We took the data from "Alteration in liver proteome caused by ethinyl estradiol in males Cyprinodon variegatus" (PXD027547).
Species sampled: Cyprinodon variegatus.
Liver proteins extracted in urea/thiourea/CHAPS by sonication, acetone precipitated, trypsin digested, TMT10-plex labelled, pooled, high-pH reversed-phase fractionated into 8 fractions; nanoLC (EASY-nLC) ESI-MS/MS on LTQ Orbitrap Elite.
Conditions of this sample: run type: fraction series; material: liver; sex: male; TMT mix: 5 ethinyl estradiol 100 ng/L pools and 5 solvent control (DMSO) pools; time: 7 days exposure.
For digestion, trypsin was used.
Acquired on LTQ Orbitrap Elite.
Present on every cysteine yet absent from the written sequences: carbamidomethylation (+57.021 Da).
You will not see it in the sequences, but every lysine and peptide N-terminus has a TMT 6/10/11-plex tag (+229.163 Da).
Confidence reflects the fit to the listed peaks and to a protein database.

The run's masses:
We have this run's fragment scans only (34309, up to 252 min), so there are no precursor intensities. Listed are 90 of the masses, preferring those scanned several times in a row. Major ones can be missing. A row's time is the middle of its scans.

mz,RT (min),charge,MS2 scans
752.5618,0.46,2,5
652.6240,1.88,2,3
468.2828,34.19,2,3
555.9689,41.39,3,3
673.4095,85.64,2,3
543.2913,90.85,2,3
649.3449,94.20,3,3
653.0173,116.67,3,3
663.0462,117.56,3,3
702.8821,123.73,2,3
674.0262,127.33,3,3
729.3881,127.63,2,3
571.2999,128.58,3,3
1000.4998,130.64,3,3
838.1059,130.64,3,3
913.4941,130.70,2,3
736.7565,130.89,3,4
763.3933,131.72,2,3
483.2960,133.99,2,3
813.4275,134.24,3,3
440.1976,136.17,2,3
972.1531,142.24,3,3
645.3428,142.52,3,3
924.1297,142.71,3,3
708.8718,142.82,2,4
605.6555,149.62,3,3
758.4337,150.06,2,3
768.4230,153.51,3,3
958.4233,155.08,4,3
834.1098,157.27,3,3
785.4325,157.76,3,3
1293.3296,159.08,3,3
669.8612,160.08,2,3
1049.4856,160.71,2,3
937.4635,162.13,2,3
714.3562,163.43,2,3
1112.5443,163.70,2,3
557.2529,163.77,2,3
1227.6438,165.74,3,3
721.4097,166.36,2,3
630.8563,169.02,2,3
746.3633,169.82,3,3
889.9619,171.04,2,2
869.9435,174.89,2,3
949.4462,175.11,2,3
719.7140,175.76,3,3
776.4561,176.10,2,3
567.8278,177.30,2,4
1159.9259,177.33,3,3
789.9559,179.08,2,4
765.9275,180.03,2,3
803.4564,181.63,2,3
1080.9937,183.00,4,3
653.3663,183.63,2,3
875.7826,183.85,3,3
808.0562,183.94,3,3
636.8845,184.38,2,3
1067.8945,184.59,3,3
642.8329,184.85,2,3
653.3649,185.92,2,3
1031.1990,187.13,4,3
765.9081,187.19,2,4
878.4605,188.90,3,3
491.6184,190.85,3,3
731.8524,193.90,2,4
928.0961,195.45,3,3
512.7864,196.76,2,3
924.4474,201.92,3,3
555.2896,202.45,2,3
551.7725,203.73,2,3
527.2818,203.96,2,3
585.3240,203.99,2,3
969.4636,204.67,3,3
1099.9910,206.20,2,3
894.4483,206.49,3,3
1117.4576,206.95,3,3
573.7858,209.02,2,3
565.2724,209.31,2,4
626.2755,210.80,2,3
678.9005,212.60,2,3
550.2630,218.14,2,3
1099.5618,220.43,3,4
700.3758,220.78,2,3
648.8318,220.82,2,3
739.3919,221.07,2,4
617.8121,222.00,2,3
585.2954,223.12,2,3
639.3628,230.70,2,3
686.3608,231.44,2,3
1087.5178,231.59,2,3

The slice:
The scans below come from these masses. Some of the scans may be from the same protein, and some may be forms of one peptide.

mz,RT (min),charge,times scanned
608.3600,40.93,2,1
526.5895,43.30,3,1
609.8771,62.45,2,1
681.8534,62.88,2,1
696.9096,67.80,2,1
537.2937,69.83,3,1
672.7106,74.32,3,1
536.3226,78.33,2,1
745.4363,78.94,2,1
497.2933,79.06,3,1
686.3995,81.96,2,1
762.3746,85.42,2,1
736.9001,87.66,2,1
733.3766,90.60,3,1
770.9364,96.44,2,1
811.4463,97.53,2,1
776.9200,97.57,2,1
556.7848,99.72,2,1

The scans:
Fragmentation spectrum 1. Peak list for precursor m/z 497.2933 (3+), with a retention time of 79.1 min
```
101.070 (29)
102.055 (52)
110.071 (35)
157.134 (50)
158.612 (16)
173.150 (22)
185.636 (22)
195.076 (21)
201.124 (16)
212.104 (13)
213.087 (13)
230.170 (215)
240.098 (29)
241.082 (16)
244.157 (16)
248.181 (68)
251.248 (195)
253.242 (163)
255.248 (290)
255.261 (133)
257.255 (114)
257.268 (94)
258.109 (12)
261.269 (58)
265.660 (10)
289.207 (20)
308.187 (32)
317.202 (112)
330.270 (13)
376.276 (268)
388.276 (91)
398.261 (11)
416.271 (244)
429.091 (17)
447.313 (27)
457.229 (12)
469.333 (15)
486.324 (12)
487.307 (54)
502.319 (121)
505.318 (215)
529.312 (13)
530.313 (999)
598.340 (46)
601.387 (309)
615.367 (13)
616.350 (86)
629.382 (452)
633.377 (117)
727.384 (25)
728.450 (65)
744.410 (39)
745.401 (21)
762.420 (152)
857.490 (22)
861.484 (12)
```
Annotation: y1 +K (376.276) | y2 +E (505.318) | y3 +Q (633.377) | y4 +E (762.420) | y5 +V (861.484) | b1 +S (317.202) | b2 +V (416.271) | b3 +N (530.313) | b4 +V (629.382) | b5 +V (728.450) | b6 +E (857.490) | y2-H2O (487.307) | y2-H2O²⁺ (244.157) | y3-H2O (615.367) | y3-NH3 (616.350) | y3-H2O²⁺ (308.187) | y4-H2O (744.410) | b2-H2O (398.261) | a1 (289.207) | a2 (388.276) | a3 (502.319) | a4 (601.387) | int. EQ-H2O (240.098) | int. EQ (258.109) | imm. Q (101.070) | imm. E (102.055) | whole tag (230.170)
Potential peptides:
#1 SVNVVEQEK (0.99)

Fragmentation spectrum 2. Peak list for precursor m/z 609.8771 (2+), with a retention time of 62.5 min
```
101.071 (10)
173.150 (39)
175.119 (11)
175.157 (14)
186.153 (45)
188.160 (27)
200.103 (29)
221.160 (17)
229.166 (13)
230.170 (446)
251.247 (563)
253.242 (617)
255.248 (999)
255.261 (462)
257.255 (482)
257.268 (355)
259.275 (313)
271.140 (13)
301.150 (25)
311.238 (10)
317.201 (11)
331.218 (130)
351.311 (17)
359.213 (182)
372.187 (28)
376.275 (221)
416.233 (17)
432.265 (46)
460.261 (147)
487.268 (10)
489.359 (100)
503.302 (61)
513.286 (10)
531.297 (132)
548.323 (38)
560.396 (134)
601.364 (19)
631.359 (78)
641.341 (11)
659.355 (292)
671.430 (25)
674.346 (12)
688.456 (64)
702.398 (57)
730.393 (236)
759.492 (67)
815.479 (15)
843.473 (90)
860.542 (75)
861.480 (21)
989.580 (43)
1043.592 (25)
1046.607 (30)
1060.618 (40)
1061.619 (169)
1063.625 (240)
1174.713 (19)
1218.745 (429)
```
Annotation: y1 +K (376.275) | y2 +L (489.359) | y3 +A (560.396) | y4 +Q (688.456) | y5 +A (759.492) | y6 +T (860.542) | b1 +E (359.213) | b2 +T (460.261) | b3 +A (531.297) | b4 +Q (659.355) | b5 +A (730.393) | b6 +L (843.473) | y4-NH3 (671.430) | b3-H2O (513.286) | b4-H2O (641.341) | a1 (331.218) | a2 (432.265) | a3 (503.302) | a4 (631.359) | a5 (702.398) | a6 (815.479) | precursor-NH3²⁺ (601.364) | precursor (1218.745) | int. AQA (271.140) | int. TAQ (301.150) | int. TAQA (372.187) | imm. Q (101.071) | whole tag (230.170)
Potential peptides:
#1 ETAQALK (0.50)
#2 ETAQAIK (0.50)

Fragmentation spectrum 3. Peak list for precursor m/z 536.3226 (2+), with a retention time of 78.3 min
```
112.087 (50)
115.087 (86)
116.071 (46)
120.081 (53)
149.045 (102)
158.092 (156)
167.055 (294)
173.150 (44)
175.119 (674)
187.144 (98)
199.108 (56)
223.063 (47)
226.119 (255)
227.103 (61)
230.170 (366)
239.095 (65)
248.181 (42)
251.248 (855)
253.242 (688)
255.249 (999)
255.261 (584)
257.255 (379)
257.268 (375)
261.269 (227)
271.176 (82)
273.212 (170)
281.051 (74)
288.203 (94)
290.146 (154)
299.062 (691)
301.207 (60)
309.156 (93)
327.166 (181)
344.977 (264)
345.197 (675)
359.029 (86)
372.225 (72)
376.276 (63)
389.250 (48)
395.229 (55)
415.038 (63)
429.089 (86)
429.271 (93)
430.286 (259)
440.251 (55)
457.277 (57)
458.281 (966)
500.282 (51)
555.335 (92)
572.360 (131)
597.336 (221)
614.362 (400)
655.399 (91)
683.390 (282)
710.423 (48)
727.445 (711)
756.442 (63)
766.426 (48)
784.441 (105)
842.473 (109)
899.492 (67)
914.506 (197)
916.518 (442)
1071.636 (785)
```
Annotation: y1 +R (175.119) | y2 +L (288.203) | y3 +T (389.250) | y5 +PQ (614.362) | y6 +I (727.445) | b1 +D (345.197) | b2 +I (458.281) | b3 +P (555.335) | b4 +Q (683.390) | b5 +T (784.441) | y1-NH3 (158.092) | y2-NH3 (271.176) | y3-NH3 (372.225) | y4-NH3 (500.282) | y5-NH3 (597.336) | y6-NH3 (710.423) | b5-H2O (766.426) | a2 (430.286) | a4 (655.399) | a5 (756.442) | precursor (1071.636) | int. PQT-H2O (309.156) | int. PQT (327.166) | int. IPQT (440.251) | imm. R-NH3 (112.087) | whole tag (230.170)
Potential peptides:
#1 DIPQTLR (0.99)

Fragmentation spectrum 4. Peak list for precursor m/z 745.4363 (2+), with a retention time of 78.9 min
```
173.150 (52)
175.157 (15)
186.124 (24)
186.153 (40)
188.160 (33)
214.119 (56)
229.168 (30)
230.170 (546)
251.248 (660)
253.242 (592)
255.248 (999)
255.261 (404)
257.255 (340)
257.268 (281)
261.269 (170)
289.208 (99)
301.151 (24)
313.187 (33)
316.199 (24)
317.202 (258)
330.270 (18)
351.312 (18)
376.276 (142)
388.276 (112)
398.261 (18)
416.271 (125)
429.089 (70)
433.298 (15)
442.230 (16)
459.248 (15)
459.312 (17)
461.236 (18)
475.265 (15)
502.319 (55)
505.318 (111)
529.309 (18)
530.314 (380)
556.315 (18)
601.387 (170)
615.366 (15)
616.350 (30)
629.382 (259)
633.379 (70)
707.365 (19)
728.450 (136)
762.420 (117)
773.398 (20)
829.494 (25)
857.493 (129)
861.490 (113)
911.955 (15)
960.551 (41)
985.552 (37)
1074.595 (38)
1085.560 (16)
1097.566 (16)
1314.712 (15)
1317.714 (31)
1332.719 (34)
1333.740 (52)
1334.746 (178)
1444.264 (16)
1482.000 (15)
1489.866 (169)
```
Same neutral mass as scan 1, at another charge and at about the same time. Shared peaks include scan 1's b4, b5, b6, y1, y2, y3, y4 and y5.
Annotation: y1 +K (376.276) | y2 +E (505.318) | y3 +Q (633.379) | y4 +E (762.420) | y5 +V (861.490) | y6 +V (960.551) | y7 +N (1074.595) | b1 +S (317.202) | b2 +V (416.271) | b3 +N (530.314) | b4 +V (629.382) | b5 +V (728.450) | b6 +E (857.493) | b7 +Q (985.552) | y3-H2O (615.366) | y3-NH3 (616.350) | b2-H2O (398.261) | b8-NH3 (1097.566) | a1 (289.208) | a2 (388.276) | a3 (502.319) | a4 (601.387) | a6 (829.494) | precursor (1489.866) | int. VNV (313.187) | int. NVVE (442.230) | whole tag (230.170)
Potential peptides:
#1 SVNVVEQEK (0.99)

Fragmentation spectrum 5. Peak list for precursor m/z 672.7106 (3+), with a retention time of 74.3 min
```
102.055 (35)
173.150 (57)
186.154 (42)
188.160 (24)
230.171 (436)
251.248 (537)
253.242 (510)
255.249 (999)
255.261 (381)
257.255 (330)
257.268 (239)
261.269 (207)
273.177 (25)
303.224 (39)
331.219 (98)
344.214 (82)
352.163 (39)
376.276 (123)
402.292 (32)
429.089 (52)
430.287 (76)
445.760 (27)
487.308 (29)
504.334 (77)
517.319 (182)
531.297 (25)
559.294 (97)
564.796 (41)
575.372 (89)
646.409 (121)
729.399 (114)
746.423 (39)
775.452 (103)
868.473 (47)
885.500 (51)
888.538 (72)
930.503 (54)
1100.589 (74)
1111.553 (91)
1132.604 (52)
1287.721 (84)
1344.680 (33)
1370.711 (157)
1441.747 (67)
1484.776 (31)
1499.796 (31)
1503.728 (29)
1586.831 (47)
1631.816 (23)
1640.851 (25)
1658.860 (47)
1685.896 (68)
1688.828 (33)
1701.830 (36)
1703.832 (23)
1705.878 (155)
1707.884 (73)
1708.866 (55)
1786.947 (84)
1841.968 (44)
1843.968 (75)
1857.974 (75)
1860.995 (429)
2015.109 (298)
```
Annotation: y1 +K (376.276) | y2 +Q (504.334) | y3 +A (575.372) | y4 +A (646.409) | y5 +E (775.452) | y6 +L (888.538) | y9 +RNE (1287.721) | y11 +PD (1499.796) | y12 +S (1586.831) | y13 +V (1685.896) | b1 +T (331.219) | b2 +V (430.287) | b3 +S (517.319) | b5 +PD (729.399) | b6 +R (885.500) | b8²⁺ +NE (564.796) | b10 +LE (1370.711) | b11 +A (1441.747) | b13 +AQ (1640.851) | y2-NH3 (487.308) | b6-NH3 (868.473) | b8-NH3 (1111.553) | a1 (303.224) | a2 (402.292) | imm. E (102.055) | whole tag (230.171)
Potential peptides:
#1 TVSPDRNELEAAQK (0.99)

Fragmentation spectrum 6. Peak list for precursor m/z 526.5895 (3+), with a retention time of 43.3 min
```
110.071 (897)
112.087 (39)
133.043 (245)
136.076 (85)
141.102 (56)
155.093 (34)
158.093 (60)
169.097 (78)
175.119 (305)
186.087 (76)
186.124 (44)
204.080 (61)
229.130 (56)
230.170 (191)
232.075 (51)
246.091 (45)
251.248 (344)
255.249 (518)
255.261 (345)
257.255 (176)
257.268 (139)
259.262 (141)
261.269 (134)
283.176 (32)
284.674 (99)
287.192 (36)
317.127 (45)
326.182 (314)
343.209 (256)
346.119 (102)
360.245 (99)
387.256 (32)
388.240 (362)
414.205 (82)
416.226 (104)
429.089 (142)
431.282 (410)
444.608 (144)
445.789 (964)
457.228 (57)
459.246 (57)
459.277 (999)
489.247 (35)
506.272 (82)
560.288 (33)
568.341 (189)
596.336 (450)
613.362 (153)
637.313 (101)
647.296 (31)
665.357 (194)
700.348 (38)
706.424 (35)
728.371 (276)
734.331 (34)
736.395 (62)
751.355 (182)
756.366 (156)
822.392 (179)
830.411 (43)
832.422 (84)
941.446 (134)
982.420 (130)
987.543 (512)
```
Annotation: y1 +R (175.119) | y3 +PA (343.209) | y4 +Y (506.272) | y5 +M (637.313) | y6 +N (751.355) | y7 +A (822.392) | y8 +C (982.420) | b1 +G (287.192) | b2 +T (388.240) | b3 +A (459.277) | b4 +H (596.336) | b5 +C (756.366) | b6²⁺ +A (414.205) | b7 +N (941.446) | y1-NH3 (158.093) | y2-NH3 (229.130) | y3-NH3 (326.182) | y4-NH3 (489.247) | y6-NH3 (734.331) | a2 (360.245) | a3 (431.282) | a4 (568.341) | a5 (728.371) | int. PA-CO (141.102) | int. PA (169.097) | int. AN (186.087) | int. CA-CO (204.080) | int. CA (232.075) | int. NM (246.091) | int. ANM (317.127) | int. CAN (346.119) | imm. H (110.071) | imm. R-NH3 (112.087) | imm. C(cam) (133.043) | imm. Y (136.076) | whole tag (230.170)
Potential peptides:
#1 GTAHCANMYPAR (0.99)

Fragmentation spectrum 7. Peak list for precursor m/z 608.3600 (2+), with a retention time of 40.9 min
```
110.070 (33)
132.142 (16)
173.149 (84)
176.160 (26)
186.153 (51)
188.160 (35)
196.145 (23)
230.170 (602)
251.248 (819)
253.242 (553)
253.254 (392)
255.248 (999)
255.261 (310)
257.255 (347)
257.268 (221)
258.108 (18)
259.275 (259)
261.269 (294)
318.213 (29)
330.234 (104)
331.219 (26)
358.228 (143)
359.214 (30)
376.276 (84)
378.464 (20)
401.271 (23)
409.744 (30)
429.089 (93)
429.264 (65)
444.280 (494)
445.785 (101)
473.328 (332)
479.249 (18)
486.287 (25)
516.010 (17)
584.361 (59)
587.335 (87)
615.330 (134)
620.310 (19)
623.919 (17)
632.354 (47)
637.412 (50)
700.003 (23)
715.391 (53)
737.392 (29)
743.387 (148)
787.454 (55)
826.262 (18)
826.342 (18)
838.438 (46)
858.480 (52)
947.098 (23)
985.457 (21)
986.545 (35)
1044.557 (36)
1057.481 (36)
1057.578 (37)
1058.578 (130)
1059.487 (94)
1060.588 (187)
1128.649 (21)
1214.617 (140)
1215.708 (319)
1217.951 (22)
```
Annotation: y1 +K (376.276) | y2 +P (473.328) | y5 +GEQ (787.454) | y6 +A (858.480) | b1 +Q (358.228) | b2 +A (429.264) | b3 +G (486.287) | b4 +E (615.330) | b5 +Q (743.387) | y3-NH3 (584.361) | a1 (330.234) | a2 (401.271) | a4 (587.335) | a5 (715.391) | precursor (1215.708) | whole tag (230.170)
Potential peptides:
#1 QAGEQPK (0.90)

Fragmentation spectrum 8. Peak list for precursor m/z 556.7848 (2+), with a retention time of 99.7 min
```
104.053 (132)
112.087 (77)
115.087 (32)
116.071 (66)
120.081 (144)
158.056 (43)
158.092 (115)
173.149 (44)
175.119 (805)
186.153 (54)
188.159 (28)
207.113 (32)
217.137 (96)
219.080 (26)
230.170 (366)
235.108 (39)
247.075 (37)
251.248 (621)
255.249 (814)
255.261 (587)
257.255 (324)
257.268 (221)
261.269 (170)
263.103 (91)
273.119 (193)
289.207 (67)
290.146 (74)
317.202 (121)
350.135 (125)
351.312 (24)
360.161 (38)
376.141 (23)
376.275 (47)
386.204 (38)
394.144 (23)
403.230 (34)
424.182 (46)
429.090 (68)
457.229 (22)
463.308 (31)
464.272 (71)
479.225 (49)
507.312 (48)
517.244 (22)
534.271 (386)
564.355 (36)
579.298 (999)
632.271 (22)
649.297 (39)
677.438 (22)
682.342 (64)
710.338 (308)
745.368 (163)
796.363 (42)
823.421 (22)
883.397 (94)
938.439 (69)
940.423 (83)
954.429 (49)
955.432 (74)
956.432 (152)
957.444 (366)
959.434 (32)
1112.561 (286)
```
Annotation: y1 +R (175.119) | y2 +D (290.146) | y3 +I (403.230) | y4 +M (534.271) | y5 +D (649.297) | y6 +F (796.363) | b1 +S (317.202) | b2 +F (464.272) | b3 +D (579.298) | b4 +M (710.338) | b5 +I (823.421) | y1-NH3 (158.092) | y2-NH3 (273.119) | y3-NH3 (386.204) | y4-NH3 (517.244) | y5-NH3 (632.271) | a1 (289.207) | a4 (682.342) | precursor (1112.561) | int. DMI (360.161) | int. FDM (394.144) | imm. M (104.053) | imm. R-NH3 (112.087) | imm. F (120.081) | whole tag (230.170)
Potential peptides:
#1 SFDMIDR (0.99)

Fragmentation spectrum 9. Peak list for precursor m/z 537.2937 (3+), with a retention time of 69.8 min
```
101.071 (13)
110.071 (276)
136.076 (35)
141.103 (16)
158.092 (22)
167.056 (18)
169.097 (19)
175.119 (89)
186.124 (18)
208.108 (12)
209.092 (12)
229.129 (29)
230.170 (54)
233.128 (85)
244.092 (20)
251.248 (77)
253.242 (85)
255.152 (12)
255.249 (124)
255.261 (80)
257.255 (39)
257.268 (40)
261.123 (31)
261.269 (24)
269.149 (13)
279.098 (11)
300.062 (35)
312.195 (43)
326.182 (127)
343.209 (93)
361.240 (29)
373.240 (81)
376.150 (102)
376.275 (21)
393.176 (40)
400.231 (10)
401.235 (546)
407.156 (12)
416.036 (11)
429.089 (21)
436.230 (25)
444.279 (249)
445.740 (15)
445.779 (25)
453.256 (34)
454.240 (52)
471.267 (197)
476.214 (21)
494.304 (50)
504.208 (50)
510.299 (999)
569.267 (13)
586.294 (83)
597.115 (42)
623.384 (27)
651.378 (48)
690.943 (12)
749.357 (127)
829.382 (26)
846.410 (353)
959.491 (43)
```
Annotation: y1 +R (175.119) | y3 +PA (343.209) | y4 +Q (471.267) | y5 +D (586.294) | y6 +Y (749.357) | y7 +P (846.410) | y8 +L (959.491) | b3 +GGG (401.235) | b5 +HI (651.378) | y1-NH3 (158.092) | y2-NH3 (229.129) | y3-NH3 (326.182) | y4-H2O (453.256) | y4-NH3 (454.240) | y5-NH3 (569.267) | y7-NH3 (829.382) | a3 (373.240) | a5 (623.384) | int. PA-CO (141.103) | int. PA (169.097) | int. PY-CO (233.128) | int. DQ (244.092) | int. PY (261.123) | int. YD (279.098) | int. PYD (376.150) | int. YDQ (407.156) | int. PYDQ (504.208) | imm. Q (101.071) | imm. H (110.071) | imm. Y (136.076) | whole tag (230.170)
Potential peptides:
#1 GGGHILPYDQPAR (0.99)

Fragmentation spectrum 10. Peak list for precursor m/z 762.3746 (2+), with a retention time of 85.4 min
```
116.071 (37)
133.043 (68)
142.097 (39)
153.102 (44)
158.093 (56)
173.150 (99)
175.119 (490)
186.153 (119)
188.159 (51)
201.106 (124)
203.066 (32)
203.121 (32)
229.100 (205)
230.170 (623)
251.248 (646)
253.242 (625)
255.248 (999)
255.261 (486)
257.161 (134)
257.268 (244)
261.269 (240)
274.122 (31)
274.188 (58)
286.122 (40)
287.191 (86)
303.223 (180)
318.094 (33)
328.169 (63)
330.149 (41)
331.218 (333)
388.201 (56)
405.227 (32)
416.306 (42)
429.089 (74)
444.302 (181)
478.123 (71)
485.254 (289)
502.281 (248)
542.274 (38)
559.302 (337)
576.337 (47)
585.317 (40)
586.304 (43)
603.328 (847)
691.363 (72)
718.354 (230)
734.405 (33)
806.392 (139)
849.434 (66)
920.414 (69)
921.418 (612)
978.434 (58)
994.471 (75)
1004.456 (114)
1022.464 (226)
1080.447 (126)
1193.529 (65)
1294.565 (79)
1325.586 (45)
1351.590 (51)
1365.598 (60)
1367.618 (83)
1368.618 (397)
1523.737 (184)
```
Annotation: y1 +R (175.119) | y2 +V (274.188) | y3 +M (405.227) | y4 +P (502.281) | y5 +T (603.328) | y6 +D (718.354) | y8 +SD (920.414) | y9 +C (1080.447) | y10 +L (1193.529) | b1 +T (331.218) | b2 +L (444.302) | b4 +CS (691.363) | b5 +D (806.392) | b6 +D (921.418) | b7 +T (1022.464) | y1-NH3 (158.093) | y2-NH3 (257.161) | y3-NH3 (388.201) | y4-NH3 (485.254) | y5-H2O (585.317) | y5-NH3 (586.304) | b7-H2O (1004.456) | a1 (303.223) | a2 (416.306) | a3 (576.337) | a7 (994.471) | precursor (1523.737) | int. PM-CO (201.106) | int. SD (203.066) | int. PM (229.100) | int. LC (274.122) | int. SDD (318.094) | int. PMV (328.169) | int. TPM (330.149) | int. CSDD (478.123) | imm. C(cam) (133.043) | whole tag (230.170)
Potential peptides:
#1 TLCSDDTPMVR (0.99)

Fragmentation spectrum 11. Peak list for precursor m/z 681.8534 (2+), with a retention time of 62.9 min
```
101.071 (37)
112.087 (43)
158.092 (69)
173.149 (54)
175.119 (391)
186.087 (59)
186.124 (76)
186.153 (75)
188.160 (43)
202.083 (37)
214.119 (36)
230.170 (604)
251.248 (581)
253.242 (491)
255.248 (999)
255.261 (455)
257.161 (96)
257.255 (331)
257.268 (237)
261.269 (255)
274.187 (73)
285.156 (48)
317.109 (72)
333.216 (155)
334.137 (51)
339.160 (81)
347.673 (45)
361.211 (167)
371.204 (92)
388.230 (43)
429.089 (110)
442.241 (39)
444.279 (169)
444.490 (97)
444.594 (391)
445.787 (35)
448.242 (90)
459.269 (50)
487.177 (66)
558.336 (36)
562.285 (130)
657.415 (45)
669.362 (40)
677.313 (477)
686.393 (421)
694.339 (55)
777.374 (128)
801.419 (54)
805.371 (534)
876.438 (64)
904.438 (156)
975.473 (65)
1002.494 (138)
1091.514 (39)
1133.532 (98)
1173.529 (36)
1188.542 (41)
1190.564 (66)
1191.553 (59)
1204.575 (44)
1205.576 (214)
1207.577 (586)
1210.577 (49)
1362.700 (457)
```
Annotation: y1 +R (175.119) | y2 +V (274.187) | y3 +N (388.230) | y4 +A (459.269) | y5 +V (558.336) | y6 +Q (686.393) | y7 +D (801.419) | y9 +SN (1002.494) | b1 +M (361.211) | b2 +S (448.242) | b3 +N (562.285) | b4 +D (677.313) | b5 +Q (805.371) | b6 +V (904.438) | b7 +A (975.473) | y1-NH3 (158.092) | y2-NH3 (257.161) | y3-NH3 (371.204) | y4-NH3 (442.241) | y6-NH3 (669.362) | a1 (333.216) | a5 (777.374) | a6 (876.438) | precursor (1362.700) | int. VAN (285.156) | int. SND (317.109) | imm. Q (101.071) | imm. R-NH3 (112.087) | whole tag (230.170)
Potential peptides:
#1 MSNDQVANVR (0.99)

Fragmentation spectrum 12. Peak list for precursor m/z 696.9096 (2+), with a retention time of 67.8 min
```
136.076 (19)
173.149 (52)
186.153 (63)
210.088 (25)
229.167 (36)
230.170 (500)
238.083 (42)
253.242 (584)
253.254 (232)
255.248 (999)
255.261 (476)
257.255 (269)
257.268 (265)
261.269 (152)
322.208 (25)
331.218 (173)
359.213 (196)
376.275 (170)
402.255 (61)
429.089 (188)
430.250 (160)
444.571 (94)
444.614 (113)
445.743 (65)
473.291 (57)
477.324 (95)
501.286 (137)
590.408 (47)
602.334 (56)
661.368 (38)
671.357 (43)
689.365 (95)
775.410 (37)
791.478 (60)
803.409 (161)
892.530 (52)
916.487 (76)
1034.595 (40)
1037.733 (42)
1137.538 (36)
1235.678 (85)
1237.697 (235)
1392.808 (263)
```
Annotation: y1 +K (376.275) | y2 +T (477.324) | y3 +L (590.408) | y5 +SN (791.478) | y6 +T (892.530) | y8 +AA (1034.595) | b1 +E (359.213) | b2 +A (430.250) | b3 +A (501.286) | b4 +T (602.334) | b5 +S (689.365) | b6 +N (803.409) | b7 +L (916.487) | b5-H2O (671.357) | a1 (331.218) | a2 (402.255) | a3 (473.291) | a5 (661.368) | a6 (775.410) | precursor (1392.808) | whole tag (230.170)
Potential peptides:
#1 EAATSNLTK (0.99)

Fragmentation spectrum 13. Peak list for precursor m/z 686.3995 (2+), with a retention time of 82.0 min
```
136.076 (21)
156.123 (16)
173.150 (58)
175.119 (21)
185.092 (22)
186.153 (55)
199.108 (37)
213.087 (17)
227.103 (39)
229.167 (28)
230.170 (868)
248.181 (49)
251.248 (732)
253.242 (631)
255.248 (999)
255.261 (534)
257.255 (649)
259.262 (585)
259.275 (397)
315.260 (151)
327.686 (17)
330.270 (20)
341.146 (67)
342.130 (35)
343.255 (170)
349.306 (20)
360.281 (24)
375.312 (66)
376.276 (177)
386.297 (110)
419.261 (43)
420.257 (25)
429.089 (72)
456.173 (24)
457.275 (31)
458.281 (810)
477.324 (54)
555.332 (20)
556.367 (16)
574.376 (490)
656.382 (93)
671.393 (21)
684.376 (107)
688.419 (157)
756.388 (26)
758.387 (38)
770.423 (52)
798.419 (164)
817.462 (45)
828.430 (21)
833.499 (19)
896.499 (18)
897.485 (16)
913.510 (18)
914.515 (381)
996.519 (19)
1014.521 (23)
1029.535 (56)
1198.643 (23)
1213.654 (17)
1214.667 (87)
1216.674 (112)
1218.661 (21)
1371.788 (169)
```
Annotation: y1 +K (376.276) | y2 +T (477.324) | y3 +P (574.376) | y4 +N (688.419) | y5 +E (817.462) | y6 +P (914.515) | y7 +D (1029.535) | b1 +L (343.255) | b2 +D (458.281) | b3 +P (555.332) | b4 +E (684.376) | b5 +N (798.419) | b7 +PT (996.519) | y3-H2O (556.367) | y4-NH3 (671.393) | y6-H2O (896.499) | y6-NH3 (897.485) | a1 (315.260) | a4 (656.382) | a5 (770.423) | precursor (1371.788) | int. PEN (341.146) | int. DPE (342.130) | int. DPEN (456.173) | whole tag (230.170)
Potential peptides:
#1 LDPENPTK (0.99)

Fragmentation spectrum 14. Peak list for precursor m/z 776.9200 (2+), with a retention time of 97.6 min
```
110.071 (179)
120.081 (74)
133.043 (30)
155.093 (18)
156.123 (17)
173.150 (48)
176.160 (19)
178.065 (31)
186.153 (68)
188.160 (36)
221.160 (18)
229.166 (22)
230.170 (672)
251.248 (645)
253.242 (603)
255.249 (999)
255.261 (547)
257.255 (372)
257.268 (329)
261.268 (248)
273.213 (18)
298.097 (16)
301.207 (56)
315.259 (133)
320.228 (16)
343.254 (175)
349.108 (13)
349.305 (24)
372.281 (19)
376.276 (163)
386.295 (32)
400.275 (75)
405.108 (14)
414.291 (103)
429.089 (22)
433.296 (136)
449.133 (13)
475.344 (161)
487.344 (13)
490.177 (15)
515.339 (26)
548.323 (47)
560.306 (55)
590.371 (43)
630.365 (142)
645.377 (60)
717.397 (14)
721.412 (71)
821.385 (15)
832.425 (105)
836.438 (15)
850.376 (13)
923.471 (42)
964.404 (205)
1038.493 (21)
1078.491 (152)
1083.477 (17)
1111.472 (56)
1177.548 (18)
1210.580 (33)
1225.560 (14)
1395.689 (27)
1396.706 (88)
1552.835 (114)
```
Annotation: y1 +K (376.276) | y2 +V (475.344) | y3 +D (590.371) | y4 +M (721.412) | y5 +D (836.438) | y6 +S (923.471) | y7 +D (1038.493) | y9 +AT (1210.580) | b1 +L (343.254) | b2 +A (414.291) | b3 +T (515.339) | b4 +D (630.365) | b5 +S (717.397) | b6 +D (832.425) | b8 +MD (1078.491) | a1 (315.259) | a2 (386.295) | a3 (487.344) | precursor (1552.835) | whole tag (230.170)
Potential peptides:
#1 LATDSDMDVK (0.99)

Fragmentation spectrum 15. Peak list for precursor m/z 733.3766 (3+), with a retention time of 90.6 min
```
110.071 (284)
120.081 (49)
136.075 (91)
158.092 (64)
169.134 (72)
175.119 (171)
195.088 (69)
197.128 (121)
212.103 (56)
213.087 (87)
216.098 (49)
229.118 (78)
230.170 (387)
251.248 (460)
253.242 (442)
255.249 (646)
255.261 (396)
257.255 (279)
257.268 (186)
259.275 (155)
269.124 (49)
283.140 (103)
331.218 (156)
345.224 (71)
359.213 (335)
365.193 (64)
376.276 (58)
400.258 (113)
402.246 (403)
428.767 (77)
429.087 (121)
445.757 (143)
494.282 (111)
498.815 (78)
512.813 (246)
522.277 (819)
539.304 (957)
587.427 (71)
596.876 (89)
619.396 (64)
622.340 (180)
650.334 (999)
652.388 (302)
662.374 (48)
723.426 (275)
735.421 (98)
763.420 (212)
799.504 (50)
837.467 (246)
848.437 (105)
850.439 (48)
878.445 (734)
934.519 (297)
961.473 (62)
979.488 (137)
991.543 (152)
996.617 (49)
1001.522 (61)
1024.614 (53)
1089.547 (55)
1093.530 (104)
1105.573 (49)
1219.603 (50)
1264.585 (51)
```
Annotation: y1 +R (175.119) | y3 +GL (345.224) | y4 +G (402.246) | y5 +H (539.304) | y6 +L (652.388) | y7 +A (723.426) | y8 +N (837.467) | y9 +P (934.519) | y10 +G (991.543) | y11 +N (1105.573) | b1 +E (359.213) | b2 +Y (522.277) | b3 +Q (650.334) | b4 +L (763.420) | b5 +D (878.445) | b6 +T (979.488) | b7 +N (1093.530) | b9 +NG (1264.585) | y1-NH3 (158.092) | b6-H2O (961.473) | a1 (331.218) | a2 (494.282) | a3 (622.340) | a4 (735.421) | int. HG (195.088) | int. PN (212.103) | int. TN (216.098) | int. LD (229.118) | int. NGP (269.124) | int. PNA (283.140) | int. LHGG (365.193) | imm. H (110.071) | imm. Y (136.075) | whole tag (230.170)
Potential peptides:
#1 EYQLDTNNGPNALHGGLR (0.99)

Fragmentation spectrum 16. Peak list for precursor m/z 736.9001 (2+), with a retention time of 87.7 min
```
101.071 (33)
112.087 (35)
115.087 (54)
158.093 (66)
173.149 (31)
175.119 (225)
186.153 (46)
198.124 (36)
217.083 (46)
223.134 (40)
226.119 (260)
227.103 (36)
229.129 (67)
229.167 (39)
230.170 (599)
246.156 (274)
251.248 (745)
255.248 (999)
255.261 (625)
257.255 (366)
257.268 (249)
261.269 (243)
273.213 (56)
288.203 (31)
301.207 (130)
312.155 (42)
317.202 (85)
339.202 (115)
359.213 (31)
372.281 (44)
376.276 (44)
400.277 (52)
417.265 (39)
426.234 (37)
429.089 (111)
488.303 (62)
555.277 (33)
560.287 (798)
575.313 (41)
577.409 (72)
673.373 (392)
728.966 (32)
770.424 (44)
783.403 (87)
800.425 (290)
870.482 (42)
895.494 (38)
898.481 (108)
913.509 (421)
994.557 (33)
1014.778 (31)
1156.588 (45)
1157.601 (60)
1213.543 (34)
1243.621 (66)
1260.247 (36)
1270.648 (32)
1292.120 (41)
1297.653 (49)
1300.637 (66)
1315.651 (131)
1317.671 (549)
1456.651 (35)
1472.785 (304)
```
Annotation: y1 +R (175.119) | y2 +A (246.156) | y5 +LSE (575.313) | y7 +PQ (800.425) | y8 +L (913.509) | y10 +QD (1156.588) | b1 +S (317.202) | b3 +QD (560.287) | b4 +L (673.373) | b5 +P (770.424) | b6 +Q (898.481) | y1-NH3 (158.093) | y2-NH3 (229.129) | y7-NH3 (783.403) | y8-H2O (895.494) | a2 (417.265) | a6 (870.482) | precursor (1472.785) | int. LPQ (339.202) | int. PQLS (426.234) | int. PQLSE (555.277) | imm. Q (101.071) | imm. R-NH3 (112.087) | whole tag (230.170)
Potential peptides:
#1 SQDLPQLSEAR (0.99)

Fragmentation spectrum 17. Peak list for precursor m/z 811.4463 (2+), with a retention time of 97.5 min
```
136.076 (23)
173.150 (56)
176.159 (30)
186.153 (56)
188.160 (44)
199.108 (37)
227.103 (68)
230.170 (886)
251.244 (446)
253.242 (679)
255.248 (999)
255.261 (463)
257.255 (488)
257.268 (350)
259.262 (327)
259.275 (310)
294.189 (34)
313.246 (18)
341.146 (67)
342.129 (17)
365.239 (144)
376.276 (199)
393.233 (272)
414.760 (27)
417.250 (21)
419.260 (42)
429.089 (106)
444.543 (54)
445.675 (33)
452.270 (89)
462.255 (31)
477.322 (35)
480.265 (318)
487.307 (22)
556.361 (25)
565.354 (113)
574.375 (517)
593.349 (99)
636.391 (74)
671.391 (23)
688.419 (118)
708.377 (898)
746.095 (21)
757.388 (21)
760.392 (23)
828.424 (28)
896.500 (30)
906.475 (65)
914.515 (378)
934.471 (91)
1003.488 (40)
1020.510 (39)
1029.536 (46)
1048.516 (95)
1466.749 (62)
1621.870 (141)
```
Against scan 13, this peptide measures about 250.09 Da heavier. Shared peaks include that scan's y1, y2, y3, y4, y6 and y7. Shifted by that mass: scan 13's b1 to 593.349 (b3 here), b2 to 708.377 (b4 here), b4 to 934.471 (b6 here), b5 to 1048.516 (b7 here).
Annotation: y1 +K (376.276) | y2 +T (477.322) | y3 +P (574.375) | y4 +N (688.419) | y6 +PE (914.515) | y7 +D (1029.536) | b1 +Y (393.233) | b2 +S (480.265) | b3 +L (593.349) | b4 +D (708.377) | b6 +PE (934.471) | b7 +N (1048.516) | y3-H2O (556.361) | y4-NH3 (671.391) | y6-H2O (896.500) | b2-H2O (462.255) | a1 (365.239) | a2 (452.270) | a3 (565.354) | a6 (906.475) | int. PEN (341.146) | int. DPE (342.129) | imm. Y (136.076) | whole tag (230.170)
Potential peptides:
#1 YSLDPENPTK (0.99)

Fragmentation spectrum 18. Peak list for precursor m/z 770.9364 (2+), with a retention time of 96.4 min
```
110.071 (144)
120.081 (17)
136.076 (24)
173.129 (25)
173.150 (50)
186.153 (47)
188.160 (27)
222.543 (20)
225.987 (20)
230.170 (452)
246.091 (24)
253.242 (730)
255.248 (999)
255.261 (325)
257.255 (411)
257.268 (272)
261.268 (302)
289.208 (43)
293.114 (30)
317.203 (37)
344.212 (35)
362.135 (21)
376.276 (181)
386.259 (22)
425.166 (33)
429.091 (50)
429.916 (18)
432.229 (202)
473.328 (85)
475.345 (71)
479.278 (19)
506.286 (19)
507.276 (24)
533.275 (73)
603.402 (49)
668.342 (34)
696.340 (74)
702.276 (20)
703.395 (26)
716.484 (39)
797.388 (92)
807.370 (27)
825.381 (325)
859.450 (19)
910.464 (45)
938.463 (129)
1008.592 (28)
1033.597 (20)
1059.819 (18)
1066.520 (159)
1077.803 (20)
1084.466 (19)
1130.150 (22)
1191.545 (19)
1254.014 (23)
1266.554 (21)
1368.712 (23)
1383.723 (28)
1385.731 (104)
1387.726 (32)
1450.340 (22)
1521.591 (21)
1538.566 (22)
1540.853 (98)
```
Annotation: y1 +K (376.276) | y2 +V (475.345) | y3 +Q (603.402) | y4 +L (716.484) | y6 +YE (1008.592) | b1 +S (317.203) | b2 +D (432.229) | b3 +T (533.275) | b4 +Y (696.340) | b5 +E (825.381) | b6 +L (938.463) | b7 +Q (1066.520) | b5-H2O (807.370) | a1 (289.208) | a4 (668.342) | a5 (797.388) | precursor (1540.853) | imm. Y (136.076) | whole tag (230.170)
Potential peptides:
#1 SDTYELQVK (0.99)

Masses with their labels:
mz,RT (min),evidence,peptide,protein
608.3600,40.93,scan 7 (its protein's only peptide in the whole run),QAGEQPK,Endoplasmic reticulum protein 27 (A0A3Q2CEI0) (rests on one peptide)
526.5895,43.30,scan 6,GTAHCANMYPAR,"Serine protease 59, putative (A0A3Q2FIF7)"
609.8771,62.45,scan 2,ETAQALK (I or L uncertain),Large ribosomal subunit protein uL22 (A0A3Q2DDY3)
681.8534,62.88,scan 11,MSNDQVANVR,"Protein phosphatase 2, regulatory subunit A, beta a (A0A3Q2EBT7)"
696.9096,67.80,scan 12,EAATSNLTK,"Protein phosphatase 2, regulatory subunit A, beta a (A0A3Q2EBT7)"
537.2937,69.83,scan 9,GGGHILPYDQPAR,Probable serine carboxypeptidase CPVL (A0A3Q2E5B4)
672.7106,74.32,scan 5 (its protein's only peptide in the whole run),TVSPDRNELEAAQK,Importin N-terminal domain-containing protein (A0A3Q2CWW3) (rests on one peptide)
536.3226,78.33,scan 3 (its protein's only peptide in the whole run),DIPQTLR,Thiol methyltransferase 1A (A0A3Q2DLE0) (rests on one peptide)
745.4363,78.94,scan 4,SVNVVEQEK,phosphopyruvate hydratase (A0A3Q2CIT6)
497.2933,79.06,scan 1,SVNVVEQEK,phosphopyruvate hydratase (A0A3Q2CIT6)
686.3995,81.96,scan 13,LDPENPTK,Large ribosomal subunit protein uL22 (A0A3Q2DDY3)
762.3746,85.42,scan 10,TLCSDDTPMVR,"Protein phosphatase 2, regulatory subunit A, beta a (A0A3Q2EBT7)"
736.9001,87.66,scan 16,SQDLPQLSEAR,"Serine protease 59, putative (A0A3Q2FIF7)"
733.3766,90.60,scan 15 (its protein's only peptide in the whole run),EYQLDTNNGPNALHGGLR,Galactose mutarotase (A0A3Q2DH11) (rests on one peptide)
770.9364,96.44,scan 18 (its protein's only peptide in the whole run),SDTYELQVK,Dolichyl-diphosphooligosaccharide--protein glycosyltransferase subunit MAGT1 (A0A3Q2EEY8) (rests on one peptide)
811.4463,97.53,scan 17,YSLDPENPTK,Large ribosomal subunit protein uL22 (A0A3Q2DDY3)
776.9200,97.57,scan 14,LATDSDMDVK,"Protein phosphatase 2, regulatory subunit A, beta a (A0A3Q2EBT7)"
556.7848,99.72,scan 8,SFDMIDR,Probable serine carboxypeptidase CPVL (A0A3Q2E5B4)

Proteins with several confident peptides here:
- Scans 2, 13 and 17: 3 peptides of Large ribosomal subunit protein uL22 (A0A3Q2DDY3). These scans cover residues 4-13 and 31-37 of its 184 residues.
- Scans 6 and 16: 2 peptides of Serine protease 59, putative (A0A3Q2FIF7). These scans cover residues 436-458 of its 471 residues.
- Scans 8 and 9: 2 peptides of Probable serine carboxypeptidase CPVL (A0A3Q2E5B4). These scans cover residues 452-471 of its 479 residues.
- Scans 10, 11, 12 and 14: 4 peptides of Protein phosphatase 2, regulatory subunit A, beta a (A0A3Q2EBT7). These scans cover residues 172-182, 460-468, 528-537 and 567-576 of its 589 residues.